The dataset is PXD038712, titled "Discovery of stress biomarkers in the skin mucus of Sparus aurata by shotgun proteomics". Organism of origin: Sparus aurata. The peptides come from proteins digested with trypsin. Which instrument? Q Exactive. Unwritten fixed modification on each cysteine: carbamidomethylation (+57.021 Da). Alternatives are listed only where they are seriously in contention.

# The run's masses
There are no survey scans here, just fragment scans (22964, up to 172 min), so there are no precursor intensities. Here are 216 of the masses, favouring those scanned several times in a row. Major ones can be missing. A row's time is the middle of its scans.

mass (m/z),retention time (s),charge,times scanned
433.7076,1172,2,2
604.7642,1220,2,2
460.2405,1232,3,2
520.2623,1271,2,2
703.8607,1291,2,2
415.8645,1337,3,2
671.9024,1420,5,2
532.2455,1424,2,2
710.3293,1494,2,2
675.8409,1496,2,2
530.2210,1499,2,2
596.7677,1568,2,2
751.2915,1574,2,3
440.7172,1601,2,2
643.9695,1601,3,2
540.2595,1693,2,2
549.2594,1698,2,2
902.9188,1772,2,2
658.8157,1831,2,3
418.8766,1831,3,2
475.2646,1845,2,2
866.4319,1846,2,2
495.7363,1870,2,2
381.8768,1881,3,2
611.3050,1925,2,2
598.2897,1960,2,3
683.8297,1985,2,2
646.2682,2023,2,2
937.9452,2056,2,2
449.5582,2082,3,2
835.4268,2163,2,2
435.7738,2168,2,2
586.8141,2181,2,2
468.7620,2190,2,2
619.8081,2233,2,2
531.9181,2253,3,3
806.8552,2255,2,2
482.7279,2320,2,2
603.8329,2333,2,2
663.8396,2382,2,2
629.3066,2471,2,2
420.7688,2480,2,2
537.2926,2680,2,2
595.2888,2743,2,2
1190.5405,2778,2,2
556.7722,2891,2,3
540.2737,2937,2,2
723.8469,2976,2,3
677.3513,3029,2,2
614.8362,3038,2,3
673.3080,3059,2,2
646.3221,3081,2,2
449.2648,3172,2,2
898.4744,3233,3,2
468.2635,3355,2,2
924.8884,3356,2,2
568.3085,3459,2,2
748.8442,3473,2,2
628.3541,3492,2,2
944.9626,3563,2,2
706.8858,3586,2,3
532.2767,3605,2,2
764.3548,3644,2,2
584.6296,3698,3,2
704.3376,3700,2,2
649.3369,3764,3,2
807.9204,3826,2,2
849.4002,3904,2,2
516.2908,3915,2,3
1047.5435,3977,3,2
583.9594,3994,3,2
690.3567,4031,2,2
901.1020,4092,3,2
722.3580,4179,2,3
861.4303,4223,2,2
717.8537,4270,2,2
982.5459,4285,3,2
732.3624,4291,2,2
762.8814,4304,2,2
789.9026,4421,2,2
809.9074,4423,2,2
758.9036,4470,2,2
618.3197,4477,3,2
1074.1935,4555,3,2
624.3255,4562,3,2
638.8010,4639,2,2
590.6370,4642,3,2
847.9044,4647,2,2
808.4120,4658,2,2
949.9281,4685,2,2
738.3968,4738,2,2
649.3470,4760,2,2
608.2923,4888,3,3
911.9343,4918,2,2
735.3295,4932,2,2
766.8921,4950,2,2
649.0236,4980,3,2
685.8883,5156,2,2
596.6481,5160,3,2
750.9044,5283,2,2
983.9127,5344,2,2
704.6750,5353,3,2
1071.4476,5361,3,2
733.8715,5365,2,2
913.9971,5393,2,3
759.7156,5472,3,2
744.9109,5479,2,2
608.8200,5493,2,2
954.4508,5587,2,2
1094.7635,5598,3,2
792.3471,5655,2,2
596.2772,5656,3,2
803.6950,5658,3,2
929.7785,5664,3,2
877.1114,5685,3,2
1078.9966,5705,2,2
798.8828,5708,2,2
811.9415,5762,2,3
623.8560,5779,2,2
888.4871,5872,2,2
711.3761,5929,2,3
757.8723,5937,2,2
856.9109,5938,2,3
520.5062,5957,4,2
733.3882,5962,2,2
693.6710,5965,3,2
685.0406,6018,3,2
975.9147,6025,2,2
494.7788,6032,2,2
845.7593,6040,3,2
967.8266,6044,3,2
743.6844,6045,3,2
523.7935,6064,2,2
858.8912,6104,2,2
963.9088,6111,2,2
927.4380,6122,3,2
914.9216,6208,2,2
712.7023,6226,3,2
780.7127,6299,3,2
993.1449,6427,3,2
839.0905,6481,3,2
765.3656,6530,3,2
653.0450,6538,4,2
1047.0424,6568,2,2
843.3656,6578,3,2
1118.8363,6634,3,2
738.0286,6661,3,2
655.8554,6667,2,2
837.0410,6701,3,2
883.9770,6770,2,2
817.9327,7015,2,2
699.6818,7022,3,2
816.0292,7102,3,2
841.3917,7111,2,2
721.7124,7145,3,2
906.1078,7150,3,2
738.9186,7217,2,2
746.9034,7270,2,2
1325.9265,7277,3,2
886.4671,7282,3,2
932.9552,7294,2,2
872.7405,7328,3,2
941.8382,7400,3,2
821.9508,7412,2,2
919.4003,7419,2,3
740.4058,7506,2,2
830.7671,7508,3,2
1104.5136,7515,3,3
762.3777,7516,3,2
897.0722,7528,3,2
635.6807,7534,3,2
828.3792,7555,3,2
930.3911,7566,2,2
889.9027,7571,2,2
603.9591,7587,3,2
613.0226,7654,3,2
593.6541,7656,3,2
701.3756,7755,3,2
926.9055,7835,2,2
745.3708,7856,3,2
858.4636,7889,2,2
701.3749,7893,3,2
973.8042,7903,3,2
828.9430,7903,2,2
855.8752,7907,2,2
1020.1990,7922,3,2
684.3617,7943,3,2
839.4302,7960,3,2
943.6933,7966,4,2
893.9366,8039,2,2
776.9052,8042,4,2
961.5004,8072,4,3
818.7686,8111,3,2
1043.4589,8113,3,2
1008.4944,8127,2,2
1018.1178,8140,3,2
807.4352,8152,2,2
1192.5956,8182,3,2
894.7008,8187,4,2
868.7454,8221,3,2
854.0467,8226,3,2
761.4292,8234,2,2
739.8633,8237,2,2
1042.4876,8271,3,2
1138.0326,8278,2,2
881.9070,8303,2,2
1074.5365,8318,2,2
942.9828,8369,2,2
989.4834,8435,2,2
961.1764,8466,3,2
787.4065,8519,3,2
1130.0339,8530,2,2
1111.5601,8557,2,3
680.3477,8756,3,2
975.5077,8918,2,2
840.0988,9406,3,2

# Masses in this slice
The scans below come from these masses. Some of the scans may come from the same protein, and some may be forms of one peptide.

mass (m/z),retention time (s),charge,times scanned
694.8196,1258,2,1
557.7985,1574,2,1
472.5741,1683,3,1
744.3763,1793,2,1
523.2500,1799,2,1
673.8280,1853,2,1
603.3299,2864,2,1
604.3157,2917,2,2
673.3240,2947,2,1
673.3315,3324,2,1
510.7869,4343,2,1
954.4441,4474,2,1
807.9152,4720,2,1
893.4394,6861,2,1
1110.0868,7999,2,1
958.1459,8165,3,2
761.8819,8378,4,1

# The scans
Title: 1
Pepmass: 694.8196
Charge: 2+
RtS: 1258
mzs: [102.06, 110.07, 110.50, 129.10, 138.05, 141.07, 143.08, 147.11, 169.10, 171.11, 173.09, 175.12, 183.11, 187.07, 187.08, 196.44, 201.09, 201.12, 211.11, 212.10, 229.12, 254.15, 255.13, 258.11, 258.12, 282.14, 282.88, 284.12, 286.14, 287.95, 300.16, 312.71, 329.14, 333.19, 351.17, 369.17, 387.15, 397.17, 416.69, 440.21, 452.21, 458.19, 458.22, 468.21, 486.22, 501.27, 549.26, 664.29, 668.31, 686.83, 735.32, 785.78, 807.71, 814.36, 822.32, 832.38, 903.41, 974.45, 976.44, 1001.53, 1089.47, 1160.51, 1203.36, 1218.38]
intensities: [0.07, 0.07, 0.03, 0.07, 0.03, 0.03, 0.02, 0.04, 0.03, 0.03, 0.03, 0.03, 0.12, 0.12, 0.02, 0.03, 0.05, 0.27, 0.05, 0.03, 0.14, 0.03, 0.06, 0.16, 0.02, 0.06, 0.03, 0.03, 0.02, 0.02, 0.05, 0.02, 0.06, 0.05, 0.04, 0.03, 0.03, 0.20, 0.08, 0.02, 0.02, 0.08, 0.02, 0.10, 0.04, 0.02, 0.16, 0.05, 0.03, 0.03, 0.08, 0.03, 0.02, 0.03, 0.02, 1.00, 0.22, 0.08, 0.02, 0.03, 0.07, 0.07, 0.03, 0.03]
Labelled peaks:
m/z 175.12: y1
m/z 333.19: y3
m/z 549.26: y5
m/z 664.29: y6
m/z 735.32: y7
m/z 832.38: y8
m/z 416.69: y8^2
m/z 903.41: y9
m/z 452.21: y9^2
m/z 974.45: y10
m/z 1089.47: y11
m/z 1160.51: y12
m/z 229.12: b2
m/z 300.16: b3
m/z 486.22: b5
m/z 814.36: y8-H2O
m/z 211.11: b2-H2O
m/z 282.14: b3-H2O
m/z 397.17: b4-H2O
m/z 468.21: b5-H2O
m/z 102.06: a1
m/z 201.12: a2
m/z 458.22: a5
m/z 143.08: AA internal
m/z 169.10: AP internal
m/z 171.11: VA internal
m/z 173.09: EA-CO internal
m/z 187.07: AD internal
m/z 201.09: EA internal
m/z 258.11: ADA internal
m/z 284.12: PAD internal
m/z 286.14: VAD internal
m/z 329.14: ADAA internal
Likeliest peptide: EVADAAPADSEASR
Est. probability: 99%
Could also be: n/a
From: Arginyl-tRNA--protein transferase 1 (ATE1, A0A671WXU5)

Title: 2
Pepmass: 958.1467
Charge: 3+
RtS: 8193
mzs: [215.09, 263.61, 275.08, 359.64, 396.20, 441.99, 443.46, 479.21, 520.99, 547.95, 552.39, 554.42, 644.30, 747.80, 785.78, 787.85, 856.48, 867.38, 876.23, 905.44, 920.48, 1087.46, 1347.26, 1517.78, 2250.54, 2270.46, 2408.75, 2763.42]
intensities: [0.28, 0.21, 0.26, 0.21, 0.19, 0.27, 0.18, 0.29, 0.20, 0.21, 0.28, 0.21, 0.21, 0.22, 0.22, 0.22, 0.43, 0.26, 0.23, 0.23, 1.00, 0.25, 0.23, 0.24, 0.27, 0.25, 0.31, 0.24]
Labelled peaks:
m/z 920.48: y8
m/z 1517.78: y14
m/z 275.08: b2
m/z 856.48: y8-CH4SO
Likeliest peptide: NCPEAVICIIANPVNSTVPITSEVM(+15.99)K
Est. probability: 60%
Could also be: n/a
From: Malate dehydrogenase (MDH2, A0A671X6Z0), if the peptide is right

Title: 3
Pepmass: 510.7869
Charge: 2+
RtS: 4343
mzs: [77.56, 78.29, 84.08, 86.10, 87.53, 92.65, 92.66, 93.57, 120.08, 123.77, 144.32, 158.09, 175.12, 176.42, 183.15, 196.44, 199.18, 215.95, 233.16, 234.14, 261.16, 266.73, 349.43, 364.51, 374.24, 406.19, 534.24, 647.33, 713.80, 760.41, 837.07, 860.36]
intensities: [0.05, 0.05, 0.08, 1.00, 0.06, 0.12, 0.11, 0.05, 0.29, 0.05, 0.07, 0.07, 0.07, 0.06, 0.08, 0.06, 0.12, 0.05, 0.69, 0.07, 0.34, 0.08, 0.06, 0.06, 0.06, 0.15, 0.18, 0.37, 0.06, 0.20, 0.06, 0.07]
Labelled peaks:
m/z 175.12: y1
m/z 406.19: y3
m/z 534.24: y4
m/z 647.33: y5
m/z 760.41: y6
m/z 261.16: b2
m/z 374.24: b3
m/z 158.09: y1-NH3
m/z 233.16: a2
m/z 86.10: imm. L/I
m/z 120.08: imm. F
Likeliest peptide: IFILQACR
Est. probability: 99%
Could also be: n/a
From: Caspase-6 (CASP6, A0A671WSW7)

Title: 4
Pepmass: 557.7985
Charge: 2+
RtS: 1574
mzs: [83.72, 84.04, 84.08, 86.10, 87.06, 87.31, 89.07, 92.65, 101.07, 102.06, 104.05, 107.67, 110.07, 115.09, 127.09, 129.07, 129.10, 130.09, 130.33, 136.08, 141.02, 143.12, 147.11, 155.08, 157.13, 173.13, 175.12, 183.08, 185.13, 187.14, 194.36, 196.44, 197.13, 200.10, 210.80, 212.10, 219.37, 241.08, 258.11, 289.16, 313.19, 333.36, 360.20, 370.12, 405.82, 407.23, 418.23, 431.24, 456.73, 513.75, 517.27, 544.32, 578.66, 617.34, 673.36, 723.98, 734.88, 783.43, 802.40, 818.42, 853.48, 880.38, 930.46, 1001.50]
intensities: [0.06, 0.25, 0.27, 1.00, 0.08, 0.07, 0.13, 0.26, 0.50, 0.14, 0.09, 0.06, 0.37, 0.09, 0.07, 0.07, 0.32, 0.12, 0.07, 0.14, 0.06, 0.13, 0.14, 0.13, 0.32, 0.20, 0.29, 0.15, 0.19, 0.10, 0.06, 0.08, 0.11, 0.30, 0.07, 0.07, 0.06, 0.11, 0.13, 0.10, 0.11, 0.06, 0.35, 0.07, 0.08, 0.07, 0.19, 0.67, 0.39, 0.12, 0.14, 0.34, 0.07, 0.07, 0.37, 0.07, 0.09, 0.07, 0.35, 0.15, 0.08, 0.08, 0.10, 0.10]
Labelled peaks:
m/z 175.12: y1
m/z 289.16: y2
m/z 360.20: y3
m/z 431.24: y4
m/z 544.32: y5
m/z 673.36: y6
m/z 802.40: y7
m/z 930.46: y8
m/z 1001.50: y9
m/z 185.13: b2
m/z 313.19: b3
m/z 456.73: y8-H2O^2
m/z 157.13: a2
m/z 200.10: AQ internal
m/z 258.11: QE internal
m/z 84.04: imm. E-H2O
m/z 86.10: imm. L/I
m/z 87.06: imm. N
m/z 101.07: imm. Q
m/z 102.06: imm. E
Likeliest peptide: LAQEELAANR
Est. probability: 99%
Could also be: n/a
From: Early endosome antigen 1 (EEA1, A0A671X967)

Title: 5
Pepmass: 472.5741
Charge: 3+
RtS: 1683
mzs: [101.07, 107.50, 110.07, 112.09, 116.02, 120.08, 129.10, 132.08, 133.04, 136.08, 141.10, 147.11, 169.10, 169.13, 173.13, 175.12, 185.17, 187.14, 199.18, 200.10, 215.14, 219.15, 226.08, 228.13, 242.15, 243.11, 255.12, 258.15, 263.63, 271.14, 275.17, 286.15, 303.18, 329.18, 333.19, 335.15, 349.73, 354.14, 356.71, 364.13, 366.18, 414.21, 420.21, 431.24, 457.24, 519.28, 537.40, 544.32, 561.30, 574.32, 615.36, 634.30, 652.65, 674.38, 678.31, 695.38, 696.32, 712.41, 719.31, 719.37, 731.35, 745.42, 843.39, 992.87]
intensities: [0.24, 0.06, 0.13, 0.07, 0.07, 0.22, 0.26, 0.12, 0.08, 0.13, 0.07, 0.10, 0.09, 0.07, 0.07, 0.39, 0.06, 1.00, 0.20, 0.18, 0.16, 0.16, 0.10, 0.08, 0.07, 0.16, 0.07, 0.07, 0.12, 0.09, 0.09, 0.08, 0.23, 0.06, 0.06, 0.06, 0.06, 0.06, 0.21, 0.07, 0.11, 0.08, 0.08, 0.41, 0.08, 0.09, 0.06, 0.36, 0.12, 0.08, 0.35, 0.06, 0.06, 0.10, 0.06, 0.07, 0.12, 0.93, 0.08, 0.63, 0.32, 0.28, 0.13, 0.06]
Labelled peaks:
m/z 175.12: y1
m/z 303.18: y2
m/z 431.24: y3
m/z 544.32: y4
m/z 615.36: y5
m/z 712.41: y6
m/z 356.71: y6^2
m/z 215.14: b2
m/z 329.18: b3
m/z 457.24: b4
m/z 286.15: y2-NH3
m/z 414.21: y3-NH3
m/z 695.38: y6-NH3
m/z 187.14: a2
m/z 141.10: PA-CO internal
m/z 169.10: PA internal
m/z 228.13: LN internal
m/z 242.15: LQ internal
m/z 243.11: NQ internal
m/z 101.07: imm. Q
m/z 112.09: imm. R-NH3
m/z 133.04: imm. C(cam)
Likeliest peptide: TLNQCSPALQQR
Est. probability: 99%
Could also be: n/a
From: carbonyl reductase (NADPH) (CBR1, A0A671WT62)

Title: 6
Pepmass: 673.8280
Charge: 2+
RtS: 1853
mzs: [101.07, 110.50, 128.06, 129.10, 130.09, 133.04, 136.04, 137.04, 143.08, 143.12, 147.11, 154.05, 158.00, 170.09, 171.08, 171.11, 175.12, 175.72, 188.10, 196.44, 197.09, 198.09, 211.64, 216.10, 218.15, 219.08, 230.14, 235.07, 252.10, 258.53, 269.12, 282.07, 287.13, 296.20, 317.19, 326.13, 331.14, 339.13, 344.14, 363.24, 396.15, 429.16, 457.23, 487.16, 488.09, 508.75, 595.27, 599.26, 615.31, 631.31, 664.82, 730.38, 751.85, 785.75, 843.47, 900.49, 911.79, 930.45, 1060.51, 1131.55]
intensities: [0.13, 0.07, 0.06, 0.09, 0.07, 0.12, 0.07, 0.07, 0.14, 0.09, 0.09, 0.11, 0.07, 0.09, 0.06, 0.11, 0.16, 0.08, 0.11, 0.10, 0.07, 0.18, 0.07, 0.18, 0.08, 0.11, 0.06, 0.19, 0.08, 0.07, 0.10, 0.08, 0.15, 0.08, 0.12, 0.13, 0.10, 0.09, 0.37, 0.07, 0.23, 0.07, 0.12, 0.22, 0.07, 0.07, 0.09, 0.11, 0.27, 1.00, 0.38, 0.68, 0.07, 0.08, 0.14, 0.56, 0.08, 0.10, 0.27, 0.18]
Labelled peaks:
m/z 175.12: y1
m/z 317.19: y3
m/z 631.31: y6
m/z 730.38: y7
m/z 843.47: y8
m/z 900.49: y9
m/z 1060.51: y10
m/z 1131.55: y11
m/z 216.10: b2
m/z 287.13: b3
m/z 198.09: b2-H2O
m/z 269.12: b3-H2O
m/z 429.16: b4-H2O
m/z 487.16: b5-NH3
m/z 599.26: b6-H2O
m/z 101.07: a1
m/z 188.10: a2
m/z 664.82: precursor-H2O^2
m/z 143.08: AA internal
m/z 143.12: GL-CO internal
m/z 171.11: GL internal
m/z 331.14: CGL internal
m/z 133.04: imm. C(cam)
Likeliest peptide: QSACGLVGQEAAR
Est. probability: 99%
Could also be: n/a
From: RuvB-like helicase (RUVBL1, A0A671W2D9)

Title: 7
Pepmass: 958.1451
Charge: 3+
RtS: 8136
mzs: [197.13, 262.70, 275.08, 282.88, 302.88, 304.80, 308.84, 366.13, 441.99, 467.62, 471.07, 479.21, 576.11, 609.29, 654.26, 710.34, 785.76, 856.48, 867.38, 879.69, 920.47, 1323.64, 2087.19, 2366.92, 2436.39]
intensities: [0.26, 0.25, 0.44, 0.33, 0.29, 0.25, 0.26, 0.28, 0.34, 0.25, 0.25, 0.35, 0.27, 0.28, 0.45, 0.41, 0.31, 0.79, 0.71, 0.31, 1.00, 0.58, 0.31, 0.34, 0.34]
Labelled peaks:
m/z 609.29: y5
m/z 710.34: y6
m/z 920.47: y8
m/z 275.08: b2
m/z 856.48: y8-CH4SO
m/z 654.26: b6-NH3
Likeliest peptide: NCPEAVICIIANPVNSTVPITSEVM(+15.99)K
Est. probability: 60%
Could also be: n/a
From: Malate dehydrogenase (MDH2, A0A671X6Z0), if the peptide is right
Probable co-eluting peptide: DSYLILETLPTEYDSR/2 at m/z 957.97, with b3 366.13, b4 479.21, y7 867.38, y11 1323.64

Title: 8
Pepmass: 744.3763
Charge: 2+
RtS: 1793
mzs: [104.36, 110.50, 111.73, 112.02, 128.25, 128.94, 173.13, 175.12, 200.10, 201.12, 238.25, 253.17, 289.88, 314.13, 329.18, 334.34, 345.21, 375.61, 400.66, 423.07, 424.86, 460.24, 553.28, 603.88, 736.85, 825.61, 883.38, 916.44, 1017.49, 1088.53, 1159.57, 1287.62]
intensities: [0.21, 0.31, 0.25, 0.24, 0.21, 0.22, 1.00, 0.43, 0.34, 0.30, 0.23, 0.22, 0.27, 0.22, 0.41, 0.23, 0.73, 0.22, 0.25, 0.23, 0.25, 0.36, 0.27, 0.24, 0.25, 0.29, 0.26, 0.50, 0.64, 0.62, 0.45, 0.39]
Labelled peaks:
m/z 175.12: y1
m/z 916.44: y7
m/z 1017.49: y8
m/z 1088.53: y9
m/z 1159.57: y10
m/z 1287.62: y11
m/z 201.12: b2
m/z 329.18: b3
m/z 173.13: a2
m/z 200.10: QA internal
Likeliest peptide: SIQAATEENQQLR
Est. probability: 99%
Could also be: n/a
From: Si:ch211-220f16.2 (A0A671XRT6)

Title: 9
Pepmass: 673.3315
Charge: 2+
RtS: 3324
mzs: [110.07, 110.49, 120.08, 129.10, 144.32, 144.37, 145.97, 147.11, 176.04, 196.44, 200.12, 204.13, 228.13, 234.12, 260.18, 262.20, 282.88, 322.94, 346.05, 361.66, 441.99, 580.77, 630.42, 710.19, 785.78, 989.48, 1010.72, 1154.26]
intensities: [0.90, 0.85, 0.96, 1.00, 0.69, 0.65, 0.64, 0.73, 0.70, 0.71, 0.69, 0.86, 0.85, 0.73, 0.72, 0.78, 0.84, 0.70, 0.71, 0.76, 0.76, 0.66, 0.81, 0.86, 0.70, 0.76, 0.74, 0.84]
Labelled peaks:
m/z 147.11: y1
m/z 204.13: y2
m/z 989.48: y9
m/z 228.13: b2
m/z 129.10: y1-H2O
m/z 110.07: imm. H
m/z 120.08: imm. F
Likeliest peptide: INEGFELMHAGK
Est. probability: 90%
Could also be: n/a
From: Alcohol dehydrogenase class-3 (P79896)

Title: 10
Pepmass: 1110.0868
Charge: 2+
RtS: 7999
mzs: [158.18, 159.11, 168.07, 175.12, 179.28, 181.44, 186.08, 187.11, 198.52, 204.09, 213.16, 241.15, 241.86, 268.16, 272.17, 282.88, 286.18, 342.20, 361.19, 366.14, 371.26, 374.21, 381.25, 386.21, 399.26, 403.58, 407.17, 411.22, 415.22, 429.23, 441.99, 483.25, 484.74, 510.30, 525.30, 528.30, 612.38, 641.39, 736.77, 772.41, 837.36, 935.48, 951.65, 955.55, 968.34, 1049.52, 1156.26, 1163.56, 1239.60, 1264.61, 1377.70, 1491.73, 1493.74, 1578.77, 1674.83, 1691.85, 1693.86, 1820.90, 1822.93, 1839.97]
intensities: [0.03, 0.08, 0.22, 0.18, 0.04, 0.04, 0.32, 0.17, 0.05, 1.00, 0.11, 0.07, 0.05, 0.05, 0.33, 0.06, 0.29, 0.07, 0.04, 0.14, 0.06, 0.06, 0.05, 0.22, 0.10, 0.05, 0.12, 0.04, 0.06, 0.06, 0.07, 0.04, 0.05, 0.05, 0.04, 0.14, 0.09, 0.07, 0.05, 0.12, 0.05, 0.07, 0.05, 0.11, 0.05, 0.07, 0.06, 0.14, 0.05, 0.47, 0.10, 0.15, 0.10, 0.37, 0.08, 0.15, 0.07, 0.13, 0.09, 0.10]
Labelled peaks:
m/z 175.12: y1
m/z 272.17: y2
m/z 386.21: y3
m/z 612.38: y5
m/z 772.41: y6
m/z 935.48: y7
m/z 1049.52: y8
m/z 1163.56: y9
m/z 1264.61: y10
m/z 1377.70: y11
m/z 1491.73: y12
m/z 1578.77: y13
m/z 1691.85: y14
m/z 1820.90: y15
m/z 187.11: b2
m/z 286.18: b3
m/z 399.26: b4
m/z 528.30: b5
m/z 641.39: b6
m/z 955.55: b9
m/z 1674.83: y14-NH3
m/z 268.16: b3-H2O
m/z 381.25: b4-H2O
m/z 510.30: b5-H2O
m/z 159.11: a2
m/z 371.26: a4
m/z 213.16: VI internal
m/z 342.20: VIE internal
Likeliest peptide: SVVIEISNITNNYCLLNPR
Est. probability: 90%
Could also be: n/a
From: DELTA-sagatoxin-Srs1a-like (apnl, A0A671XUX8)

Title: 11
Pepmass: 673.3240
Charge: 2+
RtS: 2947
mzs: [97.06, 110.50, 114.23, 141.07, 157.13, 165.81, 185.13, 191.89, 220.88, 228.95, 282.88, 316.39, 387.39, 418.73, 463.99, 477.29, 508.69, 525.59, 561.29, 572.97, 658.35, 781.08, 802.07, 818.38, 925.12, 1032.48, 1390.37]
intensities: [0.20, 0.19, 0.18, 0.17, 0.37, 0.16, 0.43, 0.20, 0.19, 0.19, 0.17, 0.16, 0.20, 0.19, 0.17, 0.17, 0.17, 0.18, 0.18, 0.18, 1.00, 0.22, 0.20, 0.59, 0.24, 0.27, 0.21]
Labelled peaks:
m/z 561.29: y5
m/z 658.35: y6
m/z 818.38: y7
m/z 1032.48: y9
m/z 185.13: b2
m/z 157.13: a2
Likeliest peptide: LAEDVCPGITDR
Est. probability: 90%
Could also be: n/a
From: non-specific serine/threonine protein kinase (stk26, A0A671TPV0)

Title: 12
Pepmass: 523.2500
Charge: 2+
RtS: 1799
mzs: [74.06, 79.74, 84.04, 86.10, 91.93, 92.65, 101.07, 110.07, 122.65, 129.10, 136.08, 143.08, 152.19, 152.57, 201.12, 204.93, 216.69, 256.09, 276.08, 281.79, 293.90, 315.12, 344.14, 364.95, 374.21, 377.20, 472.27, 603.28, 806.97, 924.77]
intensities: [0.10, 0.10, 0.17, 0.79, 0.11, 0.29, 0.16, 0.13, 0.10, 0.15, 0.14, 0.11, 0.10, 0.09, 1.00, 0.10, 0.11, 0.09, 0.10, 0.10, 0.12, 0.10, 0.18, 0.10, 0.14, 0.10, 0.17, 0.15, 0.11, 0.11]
Labelled peaks:
m/z 374.21: y4
m/z 603.28: y6
m/z 344.14: b3
m/z 201.12: a2
m/z 86.10: imm. L/I
Likeliest peptide: DIDVNDAGAR
Est. probability: 90%
Could also be: n/a
From: Cystatin-C-like (LOC115596309, A0A671YRD3)

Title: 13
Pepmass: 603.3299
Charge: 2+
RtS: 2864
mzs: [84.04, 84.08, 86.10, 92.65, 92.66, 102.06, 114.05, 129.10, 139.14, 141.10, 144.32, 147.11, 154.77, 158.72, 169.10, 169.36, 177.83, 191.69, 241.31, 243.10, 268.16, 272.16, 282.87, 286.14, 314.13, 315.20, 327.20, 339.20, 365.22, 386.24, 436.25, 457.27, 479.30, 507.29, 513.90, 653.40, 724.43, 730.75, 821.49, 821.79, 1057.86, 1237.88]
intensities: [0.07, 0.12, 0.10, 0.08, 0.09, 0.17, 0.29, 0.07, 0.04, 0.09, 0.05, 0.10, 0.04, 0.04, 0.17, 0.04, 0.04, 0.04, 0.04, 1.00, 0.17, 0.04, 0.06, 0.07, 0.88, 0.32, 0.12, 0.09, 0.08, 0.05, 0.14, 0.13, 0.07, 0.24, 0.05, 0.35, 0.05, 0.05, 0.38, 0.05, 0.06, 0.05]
Labelled peaks:
m/z 147.11: y1
m/z 315.20: y3
m/z 386.24: y4
m/z 457.27: y5
m/z 114.05: b1
m/z 243.10: b2
m/z 129.10: y1-H2O
m/z 268.16: VAP internal
m/z 339.20: VAPA internal
m/z 84.04: imm. E-H2O
m/z 84.08: imm. K-NH3
m/z 102.06: imm. E
Likeliest peptide: (+42.01)-AEVAPAPAAAPAK
Est. probability: 90%
Could also be: (+42.01)-AEAVPAPAAAPAK, probability 10%
From: Histone H1 (A0A671TIL1)

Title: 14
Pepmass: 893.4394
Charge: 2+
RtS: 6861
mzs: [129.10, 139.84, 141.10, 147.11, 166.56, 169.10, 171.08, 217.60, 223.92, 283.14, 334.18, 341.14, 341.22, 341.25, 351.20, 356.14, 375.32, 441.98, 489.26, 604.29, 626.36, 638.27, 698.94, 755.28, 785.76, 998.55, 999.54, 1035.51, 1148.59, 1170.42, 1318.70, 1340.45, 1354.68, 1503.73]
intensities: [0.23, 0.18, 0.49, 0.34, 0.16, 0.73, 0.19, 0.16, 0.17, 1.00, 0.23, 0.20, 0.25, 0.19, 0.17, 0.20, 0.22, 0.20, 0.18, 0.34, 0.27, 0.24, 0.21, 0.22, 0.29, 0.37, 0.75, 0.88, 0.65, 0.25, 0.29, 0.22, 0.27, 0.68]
Labelled peaks:
m/z 147.11: y1
m/z 489.26: y4
m/z 604.29: y5
m/z 1035.51: y9
m/z 1148.59: y10
m/z 1503.73: y13
m/z 169.10: b2
m/z 283.14: b3
m/z 638.27: b6
m/z 129.10: y1-H2O
m/z 141.10: a2
m/z 341.14: NPE internal
m/z 356.14: PEE internal
Likeliest peptide: PANPEEIGNFIDDNLK
Est. probability: 90%
Could also be: n/a
From: Cadherin-1 (CDH1, A0A0E3DBY0)

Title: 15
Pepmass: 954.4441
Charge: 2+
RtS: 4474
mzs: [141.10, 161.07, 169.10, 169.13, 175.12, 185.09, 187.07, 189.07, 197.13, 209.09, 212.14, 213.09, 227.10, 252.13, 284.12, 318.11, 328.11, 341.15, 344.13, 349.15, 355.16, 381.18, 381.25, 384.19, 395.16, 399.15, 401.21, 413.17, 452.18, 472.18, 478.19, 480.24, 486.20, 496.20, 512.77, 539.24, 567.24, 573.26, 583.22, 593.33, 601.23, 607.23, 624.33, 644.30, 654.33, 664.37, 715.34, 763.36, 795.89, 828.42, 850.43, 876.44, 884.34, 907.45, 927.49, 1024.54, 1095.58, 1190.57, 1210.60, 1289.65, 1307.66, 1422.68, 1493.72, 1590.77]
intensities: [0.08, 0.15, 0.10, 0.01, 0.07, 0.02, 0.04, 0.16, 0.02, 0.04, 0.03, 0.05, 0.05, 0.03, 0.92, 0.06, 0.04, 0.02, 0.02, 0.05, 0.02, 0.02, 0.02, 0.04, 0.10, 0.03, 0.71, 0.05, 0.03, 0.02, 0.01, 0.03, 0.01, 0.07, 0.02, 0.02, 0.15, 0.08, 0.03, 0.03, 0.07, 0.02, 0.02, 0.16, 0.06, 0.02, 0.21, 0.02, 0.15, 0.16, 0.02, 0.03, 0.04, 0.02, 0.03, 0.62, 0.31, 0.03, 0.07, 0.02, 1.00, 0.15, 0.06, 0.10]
Labelled peaks:
m/z 175.12: y1
m/z 401.21: y3
m/z 573.26: y5
m/z 644.30: y6
m/z 715.34: y7
m/z 828.42: y8
m/z 927.49: y9
m/z 1024.54: y10
m/z 512.77: y10^2
m/z 1095.58: y11
m/z 1210.60: y12
m/z 1307.66: y13
m/z 654.33: y13^2
m/z 1422.68: y14
m/z 1493.72: y15
m/z 1590.77: y16
m/z 795.89: y16^2
m/z 189.07: b2
m/z 318.11: b3
m/z 486.20: b5
m/z 601.23: b6
m/z 884.34: b9
m/z 384.19: y3-NH3
m/z 1289.65: y13-H2O
m/z 583.22: b6-H2O
m/z 161.07: a2
m/z 141.10: PA-CO internal
m/z 169.10: PA internal
m/z 169.13: PV-CO internal
m/z 185.09: DP-CO internal
m/z 187.07: AD internal
m/z 197.13: PV internal
m/z 209.09: EP-H2O internal
m/z 213.09: DP internal
m/z 227.10: EP internal
m/z 284.12: PAD internal
m/z 328.11: DPD internal
m/z 341.15: AGDP internal
m/z 381.18: PADP internal
m/z 381.25: APVL internal
m/z 399.15: ADPD internal
m/z 413.17: EPAD internal
m/z 480.24: PDAPV internal
m/z 496.20: PADPD internal
m/z 567.24: PADPDA internal
m/z 593.33: PDAPVL internal
Likeliest peptide: GMEPADPDAPVLAAGDPER
Est. probability: 99%
Could also be: n/a
From: Uncharacterized oxidoreductase YjmC-like (LOC115587339, A0A671UD72)

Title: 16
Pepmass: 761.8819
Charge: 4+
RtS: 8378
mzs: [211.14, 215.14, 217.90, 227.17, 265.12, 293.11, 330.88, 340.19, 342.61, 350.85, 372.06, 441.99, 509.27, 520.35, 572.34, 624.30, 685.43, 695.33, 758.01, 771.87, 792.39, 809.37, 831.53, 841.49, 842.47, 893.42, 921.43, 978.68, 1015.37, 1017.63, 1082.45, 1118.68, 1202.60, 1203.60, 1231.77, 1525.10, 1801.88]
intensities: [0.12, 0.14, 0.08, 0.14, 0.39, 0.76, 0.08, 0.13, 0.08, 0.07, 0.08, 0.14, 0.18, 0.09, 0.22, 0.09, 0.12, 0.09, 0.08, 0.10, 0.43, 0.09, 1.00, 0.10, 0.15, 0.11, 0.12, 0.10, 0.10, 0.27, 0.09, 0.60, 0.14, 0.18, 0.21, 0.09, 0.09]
Labelled peaks:
m/z 509.27: y4
m/z 624.30: y5
m/z 695.33: y6
m/z 792.39: y7
m/z 921.43: y8
m/z 1202.60: y11
m/z 227.17: b2
m/z 1203.60: y11 isotope
Likeliest peptide: LLPLEETYLFHDFHSPALEPADFQSK
Est. probability: 90%
Could also be: n/a
From: EH-domain containing 4 (ehd4, A0A671V8X3)

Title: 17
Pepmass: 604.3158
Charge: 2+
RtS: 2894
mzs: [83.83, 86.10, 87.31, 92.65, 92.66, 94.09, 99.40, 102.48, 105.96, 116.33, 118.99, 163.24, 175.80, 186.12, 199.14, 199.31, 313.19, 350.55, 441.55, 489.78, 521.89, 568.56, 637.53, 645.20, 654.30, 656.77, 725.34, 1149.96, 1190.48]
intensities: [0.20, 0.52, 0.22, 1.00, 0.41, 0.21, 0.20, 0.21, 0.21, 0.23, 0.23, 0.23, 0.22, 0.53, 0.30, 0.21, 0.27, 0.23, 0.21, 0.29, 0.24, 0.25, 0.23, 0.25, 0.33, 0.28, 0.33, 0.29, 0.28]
Labelled peaks:
m/z 654.30: y5
m/z 725.34: y6
m/z 199.14: b2
m/z 313.19: b3
Likeliest peptide: VVNVAAGVCYR
Est. probability: 90%
Could also be: n/a
From: B30.2/SPRY domain-containing protein (LOC115570627, A0A671Y2X0)

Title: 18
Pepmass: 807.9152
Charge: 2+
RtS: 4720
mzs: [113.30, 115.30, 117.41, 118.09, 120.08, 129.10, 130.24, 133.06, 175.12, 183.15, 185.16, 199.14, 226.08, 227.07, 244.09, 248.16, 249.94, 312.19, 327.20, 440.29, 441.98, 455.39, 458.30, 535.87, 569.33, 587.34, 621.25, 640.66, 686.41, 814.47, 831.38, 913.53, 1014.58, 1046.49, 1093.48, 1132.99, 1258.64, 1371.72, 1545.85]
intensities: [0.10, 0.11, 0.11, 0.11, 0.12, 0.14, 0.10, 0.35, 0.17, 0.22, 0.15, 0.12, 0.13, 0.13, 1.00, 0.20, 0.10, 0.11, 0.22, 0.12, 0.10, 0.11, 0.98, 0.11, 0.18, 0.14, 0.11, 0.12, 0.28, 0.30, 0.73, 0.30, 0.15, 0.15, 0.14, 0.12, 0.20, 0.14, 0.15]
Labelled peaks:
m/z 248.16: y2
m/z 458.30: y4
m/z 587.34: y5
m/z 686.41: y6
m/z 814.47: y7
m/z 913.53: y8
m/z 1014.58: y9
m/z 1258.64: y11
m/z 1371.72: y12
m/z 244.09: b2
m/z 129.10: y1-H2O
m/z 440.29: y4-H2O
m/z 569.33: y5-H2O
m/z 226.08: b2-H2O
m/z 227.07: b2-NH3
m/z 312.19: PLT internal
m/z 327.20: VQV internal
Likeliest peptide: DQLDETVQVEPLTK
Est. probability: 99%
Could also be: n/a
From: Dynactin subunit 1 (DCTN1, A0A671VPS1)

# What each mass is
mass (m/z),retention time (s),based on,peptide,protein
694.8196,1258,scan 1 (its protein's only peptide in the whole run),EVADAAPADSEASR,ATE1 (rests on one peptide)
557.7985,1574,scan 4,LAQEELAANR,EEA1
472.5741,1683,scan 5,TLNQCSPALQQR,CBR1
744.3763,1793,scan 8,SIQAATEENQQLR,Si:ch211-220f16.2 (A0A671XRT6)
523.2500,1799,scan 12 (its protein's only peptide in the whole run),DIDVNDAGAR,Cystatin-C-like (A0A671YRD3) (rests on one peptide)
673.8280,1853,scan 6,QSACGLVGQEAAR,RUVBL1
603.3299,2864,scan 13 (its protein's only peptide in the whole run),(+42.01)-AEVAPAPAAAPAK,Histone H1 (A0A671TIL1) (rests on one peptide)
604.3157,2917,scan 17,VVNVAAGVCYR,B30.2/SPRY domain-containing protein (A0A671Y2X0)
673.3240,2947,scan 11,LAEDVCPGITDR,stk26
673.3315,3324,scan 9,INEGFELMHAGK,Alcohol dehydrogenase class-3 (P79896)
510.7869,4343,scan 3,IFILQACR,CASP6
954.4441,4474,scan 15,GMEPADPDAPVLAAGDPER,Uncharacterized oxidoreductase YjmC-like (A0A671UD72)
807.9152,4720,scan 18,DQLDETVQVEPLTK,DCTN1
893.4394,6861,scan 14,PANPEEIGNFIDDNLK,CDH1
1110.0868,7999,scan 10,SVVIEISNITNNYCLLNPR,apnl
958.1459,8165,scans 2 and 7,NCPEAVICIIANPVNSTVPITSEVM(+15.99)K (uncertain),"MDH2, if the peptide is right"
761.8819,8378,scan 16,LLPLEETYLFHDFHSPALEPADFQSK,ehd4